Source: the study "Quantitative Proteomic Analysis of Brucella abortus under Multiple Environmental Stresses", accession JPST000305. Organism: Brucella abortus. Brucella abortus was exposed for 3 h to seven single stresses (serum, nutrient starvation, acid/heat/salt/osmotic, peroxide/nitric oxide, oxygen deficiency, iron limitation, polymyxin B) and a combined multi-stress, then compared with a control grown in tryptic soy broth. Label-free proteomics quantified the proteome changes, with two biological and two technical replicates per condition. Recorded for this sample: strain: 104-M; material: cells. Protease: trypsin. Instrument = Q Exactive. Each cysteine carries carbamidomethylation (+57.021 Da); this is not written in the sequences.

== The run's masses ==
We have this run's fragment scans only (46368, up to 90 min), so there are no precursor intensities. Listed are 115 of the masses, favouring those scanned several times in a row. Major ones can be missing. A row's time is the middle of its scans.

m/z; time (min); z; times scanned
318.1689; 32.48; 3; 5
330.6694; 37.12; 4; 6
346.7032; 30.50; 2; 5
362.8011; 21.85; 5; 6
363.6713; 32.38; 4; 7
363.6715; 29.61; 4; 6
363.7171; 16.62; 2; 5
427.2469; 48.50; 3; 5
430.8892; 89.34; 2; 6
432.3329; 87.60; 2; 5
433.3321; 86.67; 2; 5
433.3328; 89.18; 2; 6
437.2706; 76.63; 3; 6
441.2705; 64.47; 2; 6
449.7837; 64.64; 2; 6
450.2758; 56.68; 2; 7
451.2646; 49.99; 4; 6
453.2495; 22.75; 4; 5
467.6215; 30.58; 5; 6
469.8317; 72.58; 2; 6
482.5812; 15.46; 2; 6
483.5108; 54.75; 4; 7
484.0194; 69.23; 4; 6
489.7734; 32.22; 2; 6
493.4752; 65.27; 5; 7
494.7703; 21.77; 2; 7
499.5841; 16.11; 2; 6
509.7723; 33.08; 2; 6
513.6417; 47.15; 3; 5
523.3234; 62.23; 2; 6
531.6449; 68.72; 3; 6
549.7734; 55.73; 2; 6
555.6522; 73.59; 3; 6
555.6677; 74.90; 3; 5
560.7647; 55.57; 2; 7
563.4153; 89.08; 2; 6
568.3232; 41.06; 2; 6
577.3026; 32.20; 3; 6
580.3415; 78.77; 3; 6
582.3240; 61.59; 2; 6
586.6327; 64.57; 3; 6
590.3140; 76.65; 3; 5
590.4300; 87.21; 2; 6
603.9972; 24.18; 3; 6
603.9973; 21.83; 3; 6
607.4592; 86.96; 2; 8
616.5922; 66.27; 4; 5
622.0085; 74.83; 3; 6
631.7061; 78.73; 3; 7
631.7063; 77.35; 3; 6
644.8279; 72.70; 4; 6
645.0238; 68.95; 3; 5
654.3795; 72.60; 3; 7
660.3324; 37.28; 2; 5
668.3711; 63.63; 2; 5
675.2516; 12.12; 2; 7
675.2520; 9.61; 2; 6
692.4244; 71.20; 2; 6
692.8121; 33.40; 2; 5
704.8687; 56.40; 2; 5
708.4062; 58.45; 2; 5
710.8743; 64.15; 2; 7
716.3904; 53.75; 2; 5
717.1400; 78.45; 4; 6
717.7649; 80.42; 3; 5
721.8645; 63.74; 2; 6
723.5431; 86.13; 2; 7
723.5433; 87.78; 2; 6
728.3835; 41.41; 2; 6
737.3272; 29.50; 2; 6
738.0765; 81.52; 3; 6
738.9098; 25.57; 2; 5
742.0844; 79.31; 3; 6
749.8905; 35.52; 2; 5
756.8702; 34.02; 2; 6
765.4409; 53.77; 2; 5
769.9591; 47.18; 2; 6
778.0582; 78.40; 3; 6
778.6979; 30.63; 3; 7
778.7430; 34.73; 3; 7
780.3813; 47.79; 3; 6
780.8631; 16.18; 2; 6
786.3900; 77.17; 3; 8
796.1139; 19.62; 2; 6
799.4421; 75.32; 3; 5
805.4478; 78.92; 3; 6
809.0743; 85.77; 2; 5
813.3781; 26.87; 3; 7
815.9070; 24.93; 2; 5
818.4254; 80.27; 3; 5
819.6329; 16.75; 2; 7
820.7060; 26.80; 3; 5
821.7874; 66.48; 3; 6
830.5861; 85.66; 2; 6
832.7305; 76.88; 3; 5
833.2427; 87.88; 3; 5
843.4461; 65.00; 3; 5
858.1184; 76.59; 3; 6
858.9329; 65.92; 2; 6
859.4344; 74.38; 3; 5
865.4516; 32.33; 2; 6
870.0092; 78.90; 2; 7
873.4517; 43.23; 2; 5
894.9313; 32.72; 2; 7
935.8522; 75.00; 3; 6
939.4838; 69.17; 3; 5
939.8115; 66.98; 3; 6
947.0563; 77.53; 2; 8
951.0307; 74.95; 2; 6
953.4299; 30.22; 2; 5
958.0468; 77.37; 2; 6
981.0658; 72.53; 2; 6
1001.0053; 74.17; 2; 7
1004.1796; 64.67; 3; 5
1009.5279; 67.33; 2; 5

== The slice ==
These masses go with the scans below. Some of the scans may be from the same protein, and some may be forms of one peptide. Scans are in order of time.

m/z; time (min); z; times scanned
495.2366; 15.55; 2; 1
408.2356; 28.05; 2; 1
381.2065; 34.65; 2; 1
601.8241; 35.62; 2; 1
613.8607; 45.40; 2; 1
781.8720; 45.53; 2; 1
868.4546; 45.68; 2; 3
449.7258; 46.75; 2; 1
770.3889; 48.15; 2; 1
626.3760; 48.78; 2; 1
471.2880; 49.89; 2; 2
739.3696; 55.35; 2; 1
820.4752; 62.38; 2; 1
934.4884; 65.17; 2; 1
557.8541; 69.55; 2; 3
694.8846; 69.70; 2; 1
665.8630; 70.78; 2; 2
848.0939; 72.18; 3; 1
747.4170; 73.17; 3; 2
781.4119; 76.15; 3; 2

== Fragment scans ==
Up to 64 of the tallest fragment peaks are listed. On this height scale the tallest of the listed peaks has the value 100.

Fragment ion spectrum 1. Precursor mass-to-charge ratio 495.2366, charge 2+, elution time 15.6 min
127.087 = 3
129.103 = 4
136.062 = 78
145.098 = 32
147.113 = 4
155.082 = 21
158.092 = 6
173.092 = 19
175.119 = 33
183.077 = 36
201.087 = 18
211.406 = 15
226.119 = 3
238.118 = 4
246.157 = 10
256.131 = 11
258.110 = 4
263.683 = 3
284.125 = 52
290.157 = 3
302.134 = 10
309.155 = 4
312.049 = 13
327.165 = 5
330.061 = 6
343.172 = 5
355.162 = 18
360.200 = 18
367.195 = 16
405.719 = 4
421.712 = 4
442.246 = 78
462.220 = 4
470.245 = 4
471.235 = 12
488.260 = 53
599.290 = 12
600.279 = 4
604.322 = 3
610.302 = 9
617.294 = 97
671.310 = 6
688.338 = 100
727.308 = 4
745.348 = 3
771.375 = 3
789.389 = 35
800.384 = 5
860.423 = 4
Rank 1: (ac)-SATAEQNAR
Posterior probability: 0.99
Ions assigned:
mz,ion
688.338,y6
488.260,y4
284.125,b3-H2O
183.077,b2-H2O
789.389,y7
175.119,y1
173.092,a2
201.087,b2
355.162,b4-H2O
360.200,y3
599.290,y5-H2O
471.235,y4-NH3
246.157,y2
302.134,b3
158.092,y1-NH3
671.310,y6-NH3
343.172,y3-NH3
421.712,y8-H2O 2+
600.279,y5-NH3
860.423,y8
258.110,int EQ
309.155,y5 2+
470.245,y4-H2O
771.375,y7-H2O

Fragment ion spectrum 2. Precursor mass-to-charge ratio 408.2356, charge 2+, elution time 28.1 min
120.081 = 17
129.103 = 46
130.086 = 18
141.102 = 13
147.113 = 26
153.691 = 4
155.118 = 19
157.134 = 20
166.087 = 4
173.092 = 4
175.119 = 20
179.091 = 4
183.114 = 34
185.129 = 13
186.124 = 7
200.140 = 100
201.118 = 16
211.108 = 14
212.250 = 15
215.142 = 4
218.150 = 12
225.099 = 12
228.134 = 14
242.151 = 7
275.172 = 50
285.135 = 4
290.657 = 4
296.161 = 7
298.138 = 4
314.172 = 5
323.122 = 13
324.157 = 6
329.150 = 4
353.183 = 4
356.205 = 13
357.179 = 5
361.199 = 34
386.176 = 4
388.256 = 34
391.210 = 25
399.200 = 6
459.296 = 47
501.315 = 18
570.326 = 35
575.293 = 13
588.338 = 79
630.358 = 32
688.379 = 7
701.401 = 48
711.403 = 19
Rank 1: NLEALGAK
Posterior probability: 0.99
Ions assigned:
mz,ion
200.140,a2
588.338,y6
275.172,y3
459.296,y5
129.103,y1-H2O
570.326,y6-H2O
388.256,y4
147.113,y1
157.134,int AL-CO
130.086,y1-NH3
211.108,b2-NH3
228.134,b2
185.129,int AL
218.150,y2
242.151,int ALG
296.161,int LEA-H2O
314.172,int LEA
357.179,b3

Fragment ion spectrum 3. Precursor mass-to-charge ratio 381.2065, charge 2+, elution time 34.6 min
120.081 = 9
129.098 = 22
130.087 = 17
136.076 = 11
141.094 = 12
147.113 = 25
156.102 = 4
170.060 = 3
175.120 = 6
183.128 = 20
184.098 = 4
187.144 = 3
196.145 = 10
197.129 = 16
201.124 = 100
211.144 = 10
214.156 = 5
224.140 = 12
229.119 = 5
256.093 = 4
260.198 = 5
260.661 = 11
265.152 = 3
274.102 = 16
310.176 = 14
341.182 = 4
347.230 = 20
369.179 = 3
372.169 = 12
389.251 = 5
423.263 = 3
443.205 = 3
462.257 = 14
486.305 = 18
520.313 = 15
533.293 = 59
Rank 1: DLADSLK
Posterior probability: 0.99
Ions assigned:
mz,ion
201.124,a2
533.293,y5
147.113,y1
347.230,y3
130.087,y1-NH3
274.102,int ADS
462.257,y4
229.119,b2
260.198,y2
256.093,int ADS-H2O

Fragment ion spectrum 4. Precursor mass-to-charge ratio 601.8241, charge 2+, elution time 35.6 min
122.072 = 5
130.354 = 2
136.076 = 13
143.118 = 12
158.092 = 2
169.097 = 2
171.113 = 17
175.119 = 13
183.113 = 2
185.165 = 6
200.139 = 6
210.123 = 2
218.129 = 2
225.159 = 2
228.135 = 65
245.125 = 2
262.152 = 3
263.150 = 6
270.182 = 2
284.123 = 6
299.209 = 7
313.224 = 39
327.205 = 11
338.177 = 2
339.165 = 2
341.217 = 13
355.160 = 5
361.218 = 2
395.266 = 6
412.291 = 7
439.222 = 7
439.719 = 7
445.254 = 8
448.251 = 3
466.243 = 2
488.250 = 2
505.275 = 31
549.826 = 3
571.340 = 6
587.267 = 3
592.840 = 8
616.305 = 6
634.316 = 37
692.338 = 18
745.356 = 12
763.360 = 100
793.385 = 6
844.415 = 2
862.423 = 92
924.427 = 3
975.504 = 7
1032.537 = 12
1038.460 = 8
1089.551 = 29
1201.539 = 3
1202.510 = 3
Rank 1: LGGLVEEGSVSR
Posterior probability: 0.99
Ions assigned:
mz,ion
763.360,y7
862.423,y8
228.135,b3
313.224,a4
634.316,y6
505.275,y5
1089.551,y11
171.113,b2
175.119,y1
341.217,b4
745.356,y7-H2O
1032.537,y10
143.118,a2
327.205,int GGLV
975.504,y9
200.139,a3
616.305,y6-H2O
262.152,y2
448.251,y4
361.218,y3
488.250,y9 2+
844.415,y8-H2O
245.125,y2-NH3
270.182,int GLV
158.092,y1-NH3
210.123,b3-H2O

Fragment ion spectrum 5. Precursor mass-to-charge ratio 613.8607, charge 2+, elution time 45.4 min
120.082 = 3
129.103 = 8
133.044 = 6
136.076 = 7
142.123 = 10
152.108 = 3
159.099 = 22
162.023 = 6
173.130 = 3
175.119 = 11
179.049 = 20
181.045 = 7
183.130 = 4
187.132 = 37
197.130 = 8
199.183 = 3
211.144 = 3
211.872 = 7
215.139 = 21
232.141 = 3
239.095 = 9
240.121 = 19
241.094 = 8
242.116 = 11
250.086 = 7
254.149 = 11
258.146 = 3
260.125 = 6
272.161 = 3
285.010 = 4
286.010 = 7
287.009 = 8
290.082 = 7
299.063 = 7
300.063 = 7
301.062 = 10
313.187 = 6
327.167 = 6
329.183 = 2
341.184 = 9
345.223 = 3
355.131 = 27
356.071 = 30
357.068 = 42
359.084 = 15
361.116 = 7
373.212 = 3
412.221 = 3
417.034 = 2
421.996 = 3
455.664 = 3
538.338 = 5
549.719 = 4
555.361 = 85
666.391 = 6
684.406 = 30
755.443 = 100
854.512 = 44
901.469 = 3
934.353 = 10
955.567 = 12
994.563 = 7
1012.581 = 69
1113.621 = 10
Rank 1: LTGTVAEPILGR
Posterior probability: 0.99
Ions assigned:
mz,ion
755.443,y7
555.361,y5
1012.581,y10
854.512,y8
684.406,y6
215.139,b2
955.567,y9
175.119,y1
254.149,b3-H2O
242.116,int TGT-H2O
1113.621,y11
197.130,b2-H2O
994.563,y10-H2O
260.125,int TGT
666.391,y6-H2O
538.338,y5-NH3
373.212,b4
232.141,y2
345.223,y3
211.144,int PI
258.146,int GTV
272.161,b3
329.183,int GTVA

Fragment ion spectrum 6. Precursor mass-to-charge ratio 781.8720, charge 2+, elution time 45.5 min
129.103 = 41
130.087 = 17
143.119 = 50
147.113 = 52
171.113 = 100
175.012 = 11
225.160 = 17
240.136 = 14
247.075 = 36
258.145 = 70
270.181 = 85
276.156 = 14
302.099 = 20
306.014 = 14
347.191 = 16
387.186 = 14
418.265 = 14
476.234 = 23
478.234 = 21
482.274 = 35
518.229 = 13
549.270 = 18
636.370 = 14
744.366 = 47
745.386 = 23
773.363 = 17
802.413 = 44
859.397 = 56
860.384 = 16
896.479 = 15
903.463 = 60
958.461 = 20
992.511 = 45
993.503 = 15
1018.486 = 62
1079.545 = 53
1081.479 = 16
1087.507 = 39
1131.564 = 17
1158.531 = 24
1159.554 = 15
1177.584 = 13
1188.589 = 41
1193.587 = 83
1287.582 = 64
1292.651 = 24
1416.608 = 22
Rank 1: RLPDFDDVEAEEK
Posterior probability: 0.99
Ions assigned:
mz,ion
258.145,y2-H2O
1287.582,b11
859.397,b7
147.113,y1
744.366,b6
129.103,y1-H2O
1087.507,b9
482.274,b4
1158.531,b10
476.234,y4
1416.608,b12
958.461,b8
773.363,precursor-NH3 2+
130.087,y1-NH3
1081.479,y9
276.156,y2
387.186,y3-H2O
Probably mixed in: MDEGLDTGPVAMAEK (2+), giving b2 247.075, y3 347.191, y4 478.234, y5 549.270, y7 745.386, y8 802.413, y9 903.463, y10 1018.486, y11 1131.564, y12 1188.589

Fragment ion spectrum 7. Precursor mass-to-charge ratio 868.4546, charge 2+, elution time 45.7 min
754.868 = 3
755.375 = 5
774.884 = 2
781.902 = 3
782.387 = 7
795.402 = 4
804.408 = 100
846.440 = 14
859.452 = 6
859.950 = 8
Rank 1: not identified

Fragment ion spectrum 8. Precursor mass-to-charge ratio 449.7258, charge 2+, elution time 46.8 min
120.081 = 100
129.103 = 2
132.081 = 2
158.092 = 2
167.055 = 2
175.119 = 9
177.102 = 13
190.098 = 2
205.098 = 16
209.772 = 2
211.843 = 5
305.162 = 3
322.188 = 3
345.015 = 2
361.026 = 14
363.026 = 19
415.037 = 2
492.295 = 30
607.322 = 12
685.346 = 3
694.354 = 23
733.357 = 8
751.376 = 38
Rank 1: FGSDGLFR
Posterior probability: 0.99
Ions assigned:
mz,ion
120.081,immonium F
751.376,y7
492.295,y4
694.354,y6
205.098,b2
177.102,a2
607.322,y5
175.119,y1
305.162,y2-NH3
322.188,y2
158.092,y1-NH3

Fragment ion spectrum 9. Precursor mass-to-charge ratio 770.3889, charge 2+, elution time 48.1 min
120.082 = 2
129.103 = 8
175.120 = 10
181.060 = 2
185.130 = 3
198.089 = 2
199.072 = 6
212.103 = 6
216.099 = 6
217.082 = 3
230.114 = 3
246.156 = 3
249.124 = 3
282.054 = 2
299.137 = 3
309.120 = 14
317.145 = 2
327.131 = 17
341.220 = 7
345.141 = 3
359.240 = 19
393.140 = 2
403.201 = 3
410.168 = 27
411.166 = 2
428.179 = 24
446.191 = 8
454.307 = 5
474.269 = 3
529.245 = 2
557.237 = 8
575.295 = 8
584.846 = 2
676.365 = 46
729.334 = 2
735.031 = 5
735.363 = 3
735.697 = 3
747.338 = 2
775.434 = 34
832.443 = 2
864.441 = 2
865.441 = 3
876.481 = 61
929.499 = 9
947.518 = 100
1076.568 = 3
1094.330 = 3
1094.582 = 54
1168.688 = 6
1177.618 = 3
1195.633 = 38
Rank 1: ESQTFATVTTDIAR
Posterior probability: 0.99
Ions assigned:
mz,ion
947.518,y9
876.481,y8
1094.582,y10
676.365,y6
1195.633,y11
775.434,y7
428.179,b4-H2O
359.240,y3
327.131,b3-H2O
175.120,y1
929.499,y9-H2O
446.191,b4
216.099,int SQ
212.103,int QT-H2O
199.072,b2-H2O
1177.618,y11-H2O
345.141,b3
474.269,y4
217.082,b2
246.156,y2
230.114,int QT
249.124,int TF
1076.568,y10-H2O
185.130,int IA
747.338,b7-H2O
120.082,immonium F
317.145,a3
198.089,int SQ-H2O

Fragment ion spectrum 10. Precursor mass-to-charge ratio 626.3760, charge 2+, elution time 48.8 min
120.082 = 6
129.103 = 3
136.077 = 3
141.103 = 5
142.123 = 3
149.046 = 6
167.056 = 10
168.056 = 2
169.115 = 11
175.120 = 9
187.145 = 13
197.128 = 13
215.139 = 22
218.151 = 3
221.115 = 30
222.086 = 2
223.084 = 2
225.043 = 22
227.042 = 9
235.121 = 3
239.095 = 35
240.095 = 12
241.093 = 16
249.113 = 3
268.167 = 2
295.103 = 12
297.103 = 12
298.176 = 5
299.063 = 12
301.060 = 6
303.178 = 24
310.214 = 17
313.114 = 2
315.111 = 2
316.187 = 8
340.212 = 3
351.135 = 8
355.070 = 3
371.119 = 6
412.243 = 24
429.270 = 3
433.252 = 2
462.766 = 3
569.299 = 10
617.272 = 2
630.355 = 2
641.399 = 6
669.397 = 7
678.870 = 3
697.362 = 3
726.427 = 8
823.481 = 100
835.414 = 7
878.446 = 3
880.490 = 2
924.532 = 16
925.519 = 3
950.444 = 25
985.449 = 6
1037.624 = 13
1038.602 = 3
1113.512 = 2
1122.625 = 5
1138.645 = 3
Rank 1: ITLTPGGPQLVR
Posterior probability: 0.99
Ions assigned:
mz,ion
823.481,y8
412.243,y8 2+
215.139,b2
310.214,b3-H2O
924.532,y9
197.128,b2-H2O
1037.624,y10
187.145,a2
175.120,y1
316.187,int TLT
726.427,y7
669.397,y6
298.176,int TLT-H2O
429.270,b4
1138.645,y11
462.766,y9 2+

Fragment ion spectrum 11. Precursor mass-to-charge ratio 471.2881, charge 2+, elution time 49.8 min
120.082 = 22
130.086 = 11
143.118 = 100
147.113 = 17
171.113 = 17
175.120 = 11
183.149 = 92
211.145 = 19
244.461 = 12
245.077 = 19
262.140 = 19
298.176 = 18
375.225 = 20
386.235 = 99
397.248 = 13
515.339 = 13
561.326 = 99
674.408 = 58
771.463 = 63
Rank 1: GLPLSVIDK
Posterior probability: 0.99
Ions assigned:
mz,ion
143.118,a2
386.235,y7 2+
561.326,y5
183.149,int LP-CO
771.463,y7
674.408,y6
375.225,y3
262.140,y2
211.145,int LP
298.176,int PLS
171.113,b2
147.113,y1
397.248,int PLSV
130.086,y1-NH3

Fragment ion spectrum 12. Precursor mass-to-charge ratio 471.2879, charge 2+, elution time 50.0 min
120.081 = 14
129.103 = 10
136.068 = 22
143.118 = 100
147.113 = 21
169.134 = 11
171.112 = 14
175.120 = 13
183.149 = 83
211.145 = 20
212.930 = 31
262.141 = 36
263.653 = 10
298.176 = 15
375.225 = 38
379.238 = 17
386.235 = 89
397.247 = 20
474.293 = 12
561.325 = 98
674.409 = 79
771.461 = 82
Same precursor as scan 11 and at about the same time. The peaks in common include scan 11's b2, y1, y2, y3, y5, y6, y7 and y7 2+.
Rank 1: GLPLSVIDK
Posterior probability: 0.99
Ions assigned:
mz,ion
143.118,a2
561.325,y5
386.235,y7 2+
183.149,int LP-CO
771.461,y7
674.409,y6
375.225,y3
262.141,y2
147.113,y1
211.145,int LP
397.247,int PLSV
298.176,int PLS
171.112,b2
474.293,y4
129.103,y1-H2O

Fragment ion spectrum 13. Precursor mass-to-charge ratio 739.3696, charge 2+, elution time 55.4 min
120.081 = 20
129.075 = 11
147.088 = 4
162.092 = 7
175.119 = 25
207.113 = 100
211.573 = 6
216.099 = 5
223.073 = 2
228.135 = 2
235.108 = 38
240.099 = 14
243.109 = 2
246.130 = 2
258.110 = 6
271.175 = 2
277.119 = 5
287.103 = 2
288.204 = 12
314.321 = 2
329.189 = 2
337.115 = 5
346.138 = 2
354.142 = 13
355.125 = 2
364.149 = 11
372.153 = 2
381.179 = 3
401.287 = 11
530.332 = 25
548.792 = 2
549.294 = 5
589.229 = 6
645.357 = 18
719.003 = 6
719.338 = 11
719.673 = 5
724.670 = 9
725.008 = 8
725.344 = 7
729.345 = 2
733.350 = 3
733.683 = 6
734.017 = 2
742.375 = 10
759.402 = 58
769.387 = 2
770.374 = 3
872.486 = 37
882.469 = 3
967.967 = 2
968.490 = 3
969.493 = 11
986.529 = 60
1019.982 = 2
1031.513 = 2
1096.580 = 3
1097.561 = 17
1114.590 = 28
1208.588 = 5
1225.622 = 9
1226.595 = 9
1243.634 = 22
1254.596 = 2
Rank 1: SFEQNLNDELLR
Posterior probability: 0.99
Ions assigned:
mz,ion
207.113,a2
986.529,y8
759.402,y6
235.108,b2
872.486,y7
1114.590,y9
530.332,y4
175.119,y1
1243.634,y10
120.081,immonium F
645.357,y5
1097.561,y9-NH3
240.099,int EQ-H2O
354.142,int EQN-H2O
288.204,y2
364.149,b3
401.287,y3
969.493,y8-NH3
719.338,b6
742.375,y6-NH3
1226.595,y10-NH3
1225.622,y10-H2O
258.110,int EQ
589.229,b5-NH3
277.119,int FE
1096.580,y9-H2O
243.109,int QN
548.792,y9-H2O 2+
346.138,b3-H2O
228.135,int NL
271.175,y2-NH3
372.153,int EQN

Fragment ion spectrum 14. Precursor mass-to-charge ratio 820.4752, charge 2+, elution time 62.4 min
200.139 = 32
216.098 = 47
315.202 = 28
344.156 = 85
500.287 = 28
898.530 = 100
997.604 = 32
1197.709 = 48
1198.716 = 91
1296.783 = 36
Rank 1: SQQVSLVATLIANPAK
Posterior probability: 0.90
Ions assigned:
mz,ion
898.530,y9
344.156,b3
1197.709,y12
216.098,b2
1296.783,y13
997.604,y10
200.139,y2-H2O
500.287,y5
315.202,y3

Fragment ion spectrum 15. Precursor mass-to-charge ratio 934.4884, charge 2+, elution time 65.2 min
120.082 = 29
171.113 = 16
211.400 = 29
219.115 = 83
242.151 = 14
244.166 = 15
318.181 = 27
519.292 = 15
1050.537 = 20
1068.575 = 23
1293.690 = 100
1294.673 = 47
Rank 1: FAVAADPQGAVFSLYSPK
Posterior probability: 0.90
Ions assigned:
mz,ion
1293.690,y12
219.115,b2
120.082,immonium F
318.181,b3
1068.575,y10
171.113,int AV
244.166,y2
242.151,int AVA

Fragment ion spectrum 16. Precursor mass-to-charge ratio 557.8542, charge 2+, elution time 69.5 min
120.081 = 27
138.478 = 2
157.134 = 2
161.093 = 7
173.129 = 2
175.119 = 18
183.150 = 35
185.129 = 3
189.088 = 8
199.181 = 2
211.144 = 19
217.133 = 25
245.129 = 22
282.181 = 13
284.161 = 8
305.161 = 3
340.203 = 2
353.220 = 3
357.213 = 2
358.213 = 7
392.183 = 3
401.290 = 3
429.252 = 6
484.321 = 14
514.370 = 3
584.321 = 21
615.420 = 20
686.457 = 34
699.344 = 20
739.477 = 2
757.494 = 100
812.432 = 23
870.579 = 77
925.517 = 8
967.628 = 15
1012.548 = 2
Rank 1: FPLAATILLR
Posterior probability: 0.99
Ions assigned:
mz,ion
757.494,y7
870.579,y8
183.150,int PL-CO
686.457,y6
120.081,immonium F
217.133,a2
245.129,b2
615.420,y5
211.144,int PL
175.119,y1
967.628,y9
484.321,y9 2+
282.181,int PLA
358.213,b3
429.252,b4
353.220,int PLAA
401.290,y3
514.370,y4
185.129,int LA
157.134,int LA-CO
340.203,b3-H2O
739.477,y7-H2O
357.213,int LAAT

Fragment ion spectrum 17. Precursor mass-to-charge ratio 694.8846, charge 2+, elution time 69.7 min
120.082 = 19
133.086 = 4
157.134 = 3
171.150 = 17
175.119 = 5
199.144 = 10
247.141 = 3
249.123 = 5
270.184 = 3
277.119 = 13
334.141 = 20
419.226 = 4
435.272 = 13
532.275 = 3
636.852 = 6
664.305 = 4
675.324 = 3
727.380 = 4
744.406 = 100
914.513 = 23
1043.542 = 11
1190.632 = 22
Rank 1: VVFEGIPPDLFR
Posterior probability: 0.99
Ions assigned:
mz,ion
744.406,y6
914.513,y8
1190.632,y10
334.141,int FEG
120.082,immonium F
171.150,a2
277.119,int FE
435.272,y3
1043.542,y9
199.144,b2
249.123,int FE-CO
175.119,y1
727.380,y6-NH3
532.275,b5

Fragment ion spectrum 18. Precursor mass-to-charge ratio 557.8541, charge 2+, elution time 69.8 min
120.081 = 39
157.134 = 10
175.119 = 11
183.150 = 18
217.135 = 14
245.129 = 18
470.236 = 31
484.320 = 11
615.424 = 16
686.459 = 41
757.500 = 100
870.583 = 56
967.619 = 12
Same precursor as scan 16 and at about the same time. The peaks in common include that scan's b2, y1, y5, y6, y7, y8, y9 and y9 2+.
Rank 1: FPLAATILLR
Posterior probability: 0.99
Ions assigned:
mz,ion
757.500,y7
870.583,y8
686.459,y6
120.081,immonium F
245.129,b2
615.424,y5
217.135,a2
967.619,y9
484.320,y9 2+
175.119,y1

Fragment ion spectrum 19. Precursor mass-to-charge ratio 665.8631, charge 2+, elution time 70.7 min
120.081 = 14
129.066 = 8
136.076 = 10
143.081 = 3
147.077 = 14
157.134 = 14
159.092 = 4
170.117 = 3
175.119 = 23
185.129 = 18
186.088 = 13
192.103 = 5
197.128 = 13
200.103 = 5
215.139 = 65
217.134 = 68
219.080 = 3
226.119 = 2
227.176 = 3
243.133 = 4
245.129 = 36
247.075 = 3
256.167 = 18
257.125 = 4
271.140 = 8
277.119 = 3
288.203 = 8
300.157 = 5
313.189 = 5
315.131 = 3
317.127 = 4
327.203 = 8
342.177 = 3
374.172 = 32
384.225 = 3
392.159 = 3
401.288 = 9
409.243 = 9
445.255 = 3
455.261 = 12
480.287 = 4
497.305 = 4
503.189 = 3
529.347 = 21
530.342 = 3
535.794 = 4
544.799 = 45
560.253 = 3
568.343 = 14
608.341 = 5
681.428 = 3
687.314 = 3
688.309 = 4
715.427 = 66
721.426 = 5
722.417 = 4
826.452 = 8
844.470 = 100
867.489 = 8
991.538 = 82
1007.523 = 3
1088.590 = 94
Rank 1: EIPFEWQILR
Posterior probability: 0.99
Ions assigned:
mz,ion
844.470,y6
1088.590,y8
991.538,y7
217.134,int PF-CO
715.427,y5
215.139,a2
544.799,y8 2+
245.129,int PF
374.172,int PFE
175.119,y1
529.347,y4
120.081,immonium F
401.288,y3
826.452,y6-H2O
288.203,y2
159.092,immonium W
243.133,b2
688.309,int PFEWQ
535.794,y8-H2O 2+
560.253,int PFEW
277.119,int FE
227.176,int IL

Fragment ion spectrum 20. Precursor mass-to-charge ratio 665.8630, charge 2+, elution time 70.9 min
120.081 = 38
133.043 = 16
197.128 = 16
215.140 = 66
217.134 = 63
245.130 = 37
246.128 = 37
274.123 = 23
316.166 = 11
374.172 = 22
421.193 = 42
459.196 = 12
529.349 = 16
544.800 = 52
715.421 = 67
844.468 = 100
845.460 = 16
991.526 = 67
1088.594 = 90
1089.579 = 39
Same precursor as scan 19 and at about the same time. Recurring here: that scan's y4, y5, y6, y7, y8 and y8 2+.
Rank 1: EIPFEWQILR
Posterior probability: 0.99
Ions assigned:
mz,ion
844.468,y6
1088.594,y8
715.421,y5
991.526,y7
215.140,a2
217.134,int PF-CO
544.800,y8 2+
120.081,immonium F
245.130,int PF
374.172,int PFE
529.349,y4

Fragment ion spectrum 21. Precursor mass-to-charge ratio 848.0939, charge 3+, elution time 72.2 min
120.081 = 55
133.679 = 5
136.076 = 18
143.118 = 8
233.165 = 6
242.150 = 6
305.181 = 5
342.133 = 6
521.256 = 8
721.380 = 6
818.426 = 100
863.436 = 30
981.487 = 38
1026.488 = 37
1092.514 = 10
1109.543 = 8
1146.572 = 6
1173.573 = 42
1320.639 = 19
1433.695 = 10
Rank 1: AVADANHALYFFLQYPSLSEASK
Posterior probability: 0.99
Ions assigned:
mz,ion
818.426,y8
120.081,immonium F
1173.573,b11
981.487,y9
1026.488,b10
863.436,b9
1320.639,b12
136.076,immonium Y
1092.514,y10-NH3
1433.695,b13
1109.543,y10
521.256,y5
143.118,a2
721.380,y7
242.150,b3
305.181,y3

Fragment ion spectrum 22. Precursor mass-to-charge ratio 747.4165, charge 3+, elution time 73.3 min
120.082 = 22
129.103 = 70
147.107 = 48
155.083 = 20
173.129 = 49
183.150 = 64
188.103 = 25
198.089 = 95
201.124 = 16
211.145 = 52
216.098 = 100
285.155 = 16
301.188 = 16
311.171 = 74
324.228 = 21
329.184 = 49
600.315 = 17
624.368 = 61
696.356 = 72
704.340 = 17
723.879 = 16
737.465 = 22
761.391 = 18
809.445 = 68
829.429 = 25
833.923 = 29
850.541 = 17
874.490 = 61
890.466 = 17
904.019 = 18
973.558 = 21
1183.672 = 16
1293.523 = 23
Rank 1: no confident match

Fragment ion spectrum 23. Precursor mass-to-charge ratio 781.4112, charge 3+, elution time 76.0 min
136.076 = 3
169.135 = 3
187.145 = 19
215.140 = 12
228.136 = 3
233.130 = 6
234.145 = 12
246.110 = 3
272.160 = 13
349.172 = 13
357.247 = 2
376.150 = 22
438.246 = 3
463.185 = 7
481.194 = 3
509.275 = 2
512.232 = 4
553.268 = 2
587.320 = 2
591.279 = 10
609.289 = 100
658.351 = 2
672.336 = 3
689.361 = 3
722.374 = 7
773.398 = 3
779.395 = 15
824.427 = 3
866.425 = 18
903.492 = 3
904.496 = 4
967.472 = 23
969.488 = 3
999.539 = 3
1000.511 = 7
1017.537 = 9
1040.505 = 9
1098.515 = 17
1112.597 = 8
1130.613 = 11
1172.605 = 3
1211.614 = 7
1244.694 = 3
Rank 1: no confident match

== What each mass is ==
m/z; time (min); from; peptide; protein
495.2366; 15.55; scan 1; (ac)-SATAEQNAR; ccmE
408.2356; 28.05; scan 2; NLEALGAK; Uncharacterized protein (Q57B34)
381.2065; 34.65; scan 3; DLADSLK; ccmE
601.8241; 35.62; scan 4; LGGLVEEGSVSR; ccmE
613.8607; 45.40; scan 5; LTGTVAEPILGR; Phosphoserine phosphatase (Q2YS30)
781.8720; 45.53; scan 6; RLPDFDDVEAEEK; Uncharacterized protein (Q57B34)
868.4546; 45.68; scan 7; not assigned; -
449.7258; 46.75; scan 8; FGSDGLFR; ccmE
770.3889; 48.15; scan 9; ESQTFATVTTDIAR; Uncharacterized protein (Q57B34)
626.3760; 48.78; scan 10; ITLTPGGPQLVR; Phosphoserine phosphatase (Q2YS30)
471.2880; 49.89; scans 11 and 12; GLPLSVIDK; Phosphoserine phosphatase (Q2YS30)
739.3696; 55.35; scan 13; SFEQNLNDELLR; Uncharacterized protein (Q57B34)
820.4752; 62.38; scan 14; SQQVSLVATLIANPAK; Phosphoserine phosphatase (Q2YS30)
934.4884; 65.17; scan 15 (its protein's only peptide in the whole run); FAVAADPQGAVFSLYSPK; Hypothetical glyoxalase (Q577P0) (rests on one peptide)
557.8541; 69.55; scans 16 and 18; FPLAATILLR; Uncharacterized protein (Q57B34)
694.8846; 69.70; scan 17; VVFEGIPPDLFR; ccmE
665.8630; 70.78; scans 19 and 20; EIPFEWQILR; Uncharacterized protein (Q57B34)
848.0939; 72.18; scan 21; AVADANHALYFFLQYPSLSEASK; Uncharacterized protein (Q57B34)
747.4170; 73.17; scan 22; not assigned; -
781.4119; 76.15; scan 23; not assigned; -

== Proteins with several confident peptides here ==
- Scans 1, 3, 4, 8 and 17: 5 peptides of Cytochrome c-type biogenesis protein CcmE (ccmE, Q57ED2). These scans cover residues 2-10, 77-88, 106-117, 128-135 and 151-157 of its 165 residues.
- Scans 2, 6, 9, 13, 16, 18, 19, 20 and 21: 7 peptides of Uncharacterized protein (BruAb1_1836, Q57B34). These scans cover residues 11-18, 254-267, 292-301, 321-332, 337-349, 356-378 and 406-415 of its 479 residues.
- Scans 5, 10, 11, 12 and 14: 4 peptides of Phosphoserine phosphatase (BAB1_1410, Q2YS30). These scans cover residues 2-17, 141-149, 155-166 and 210-221 of its 299 residues.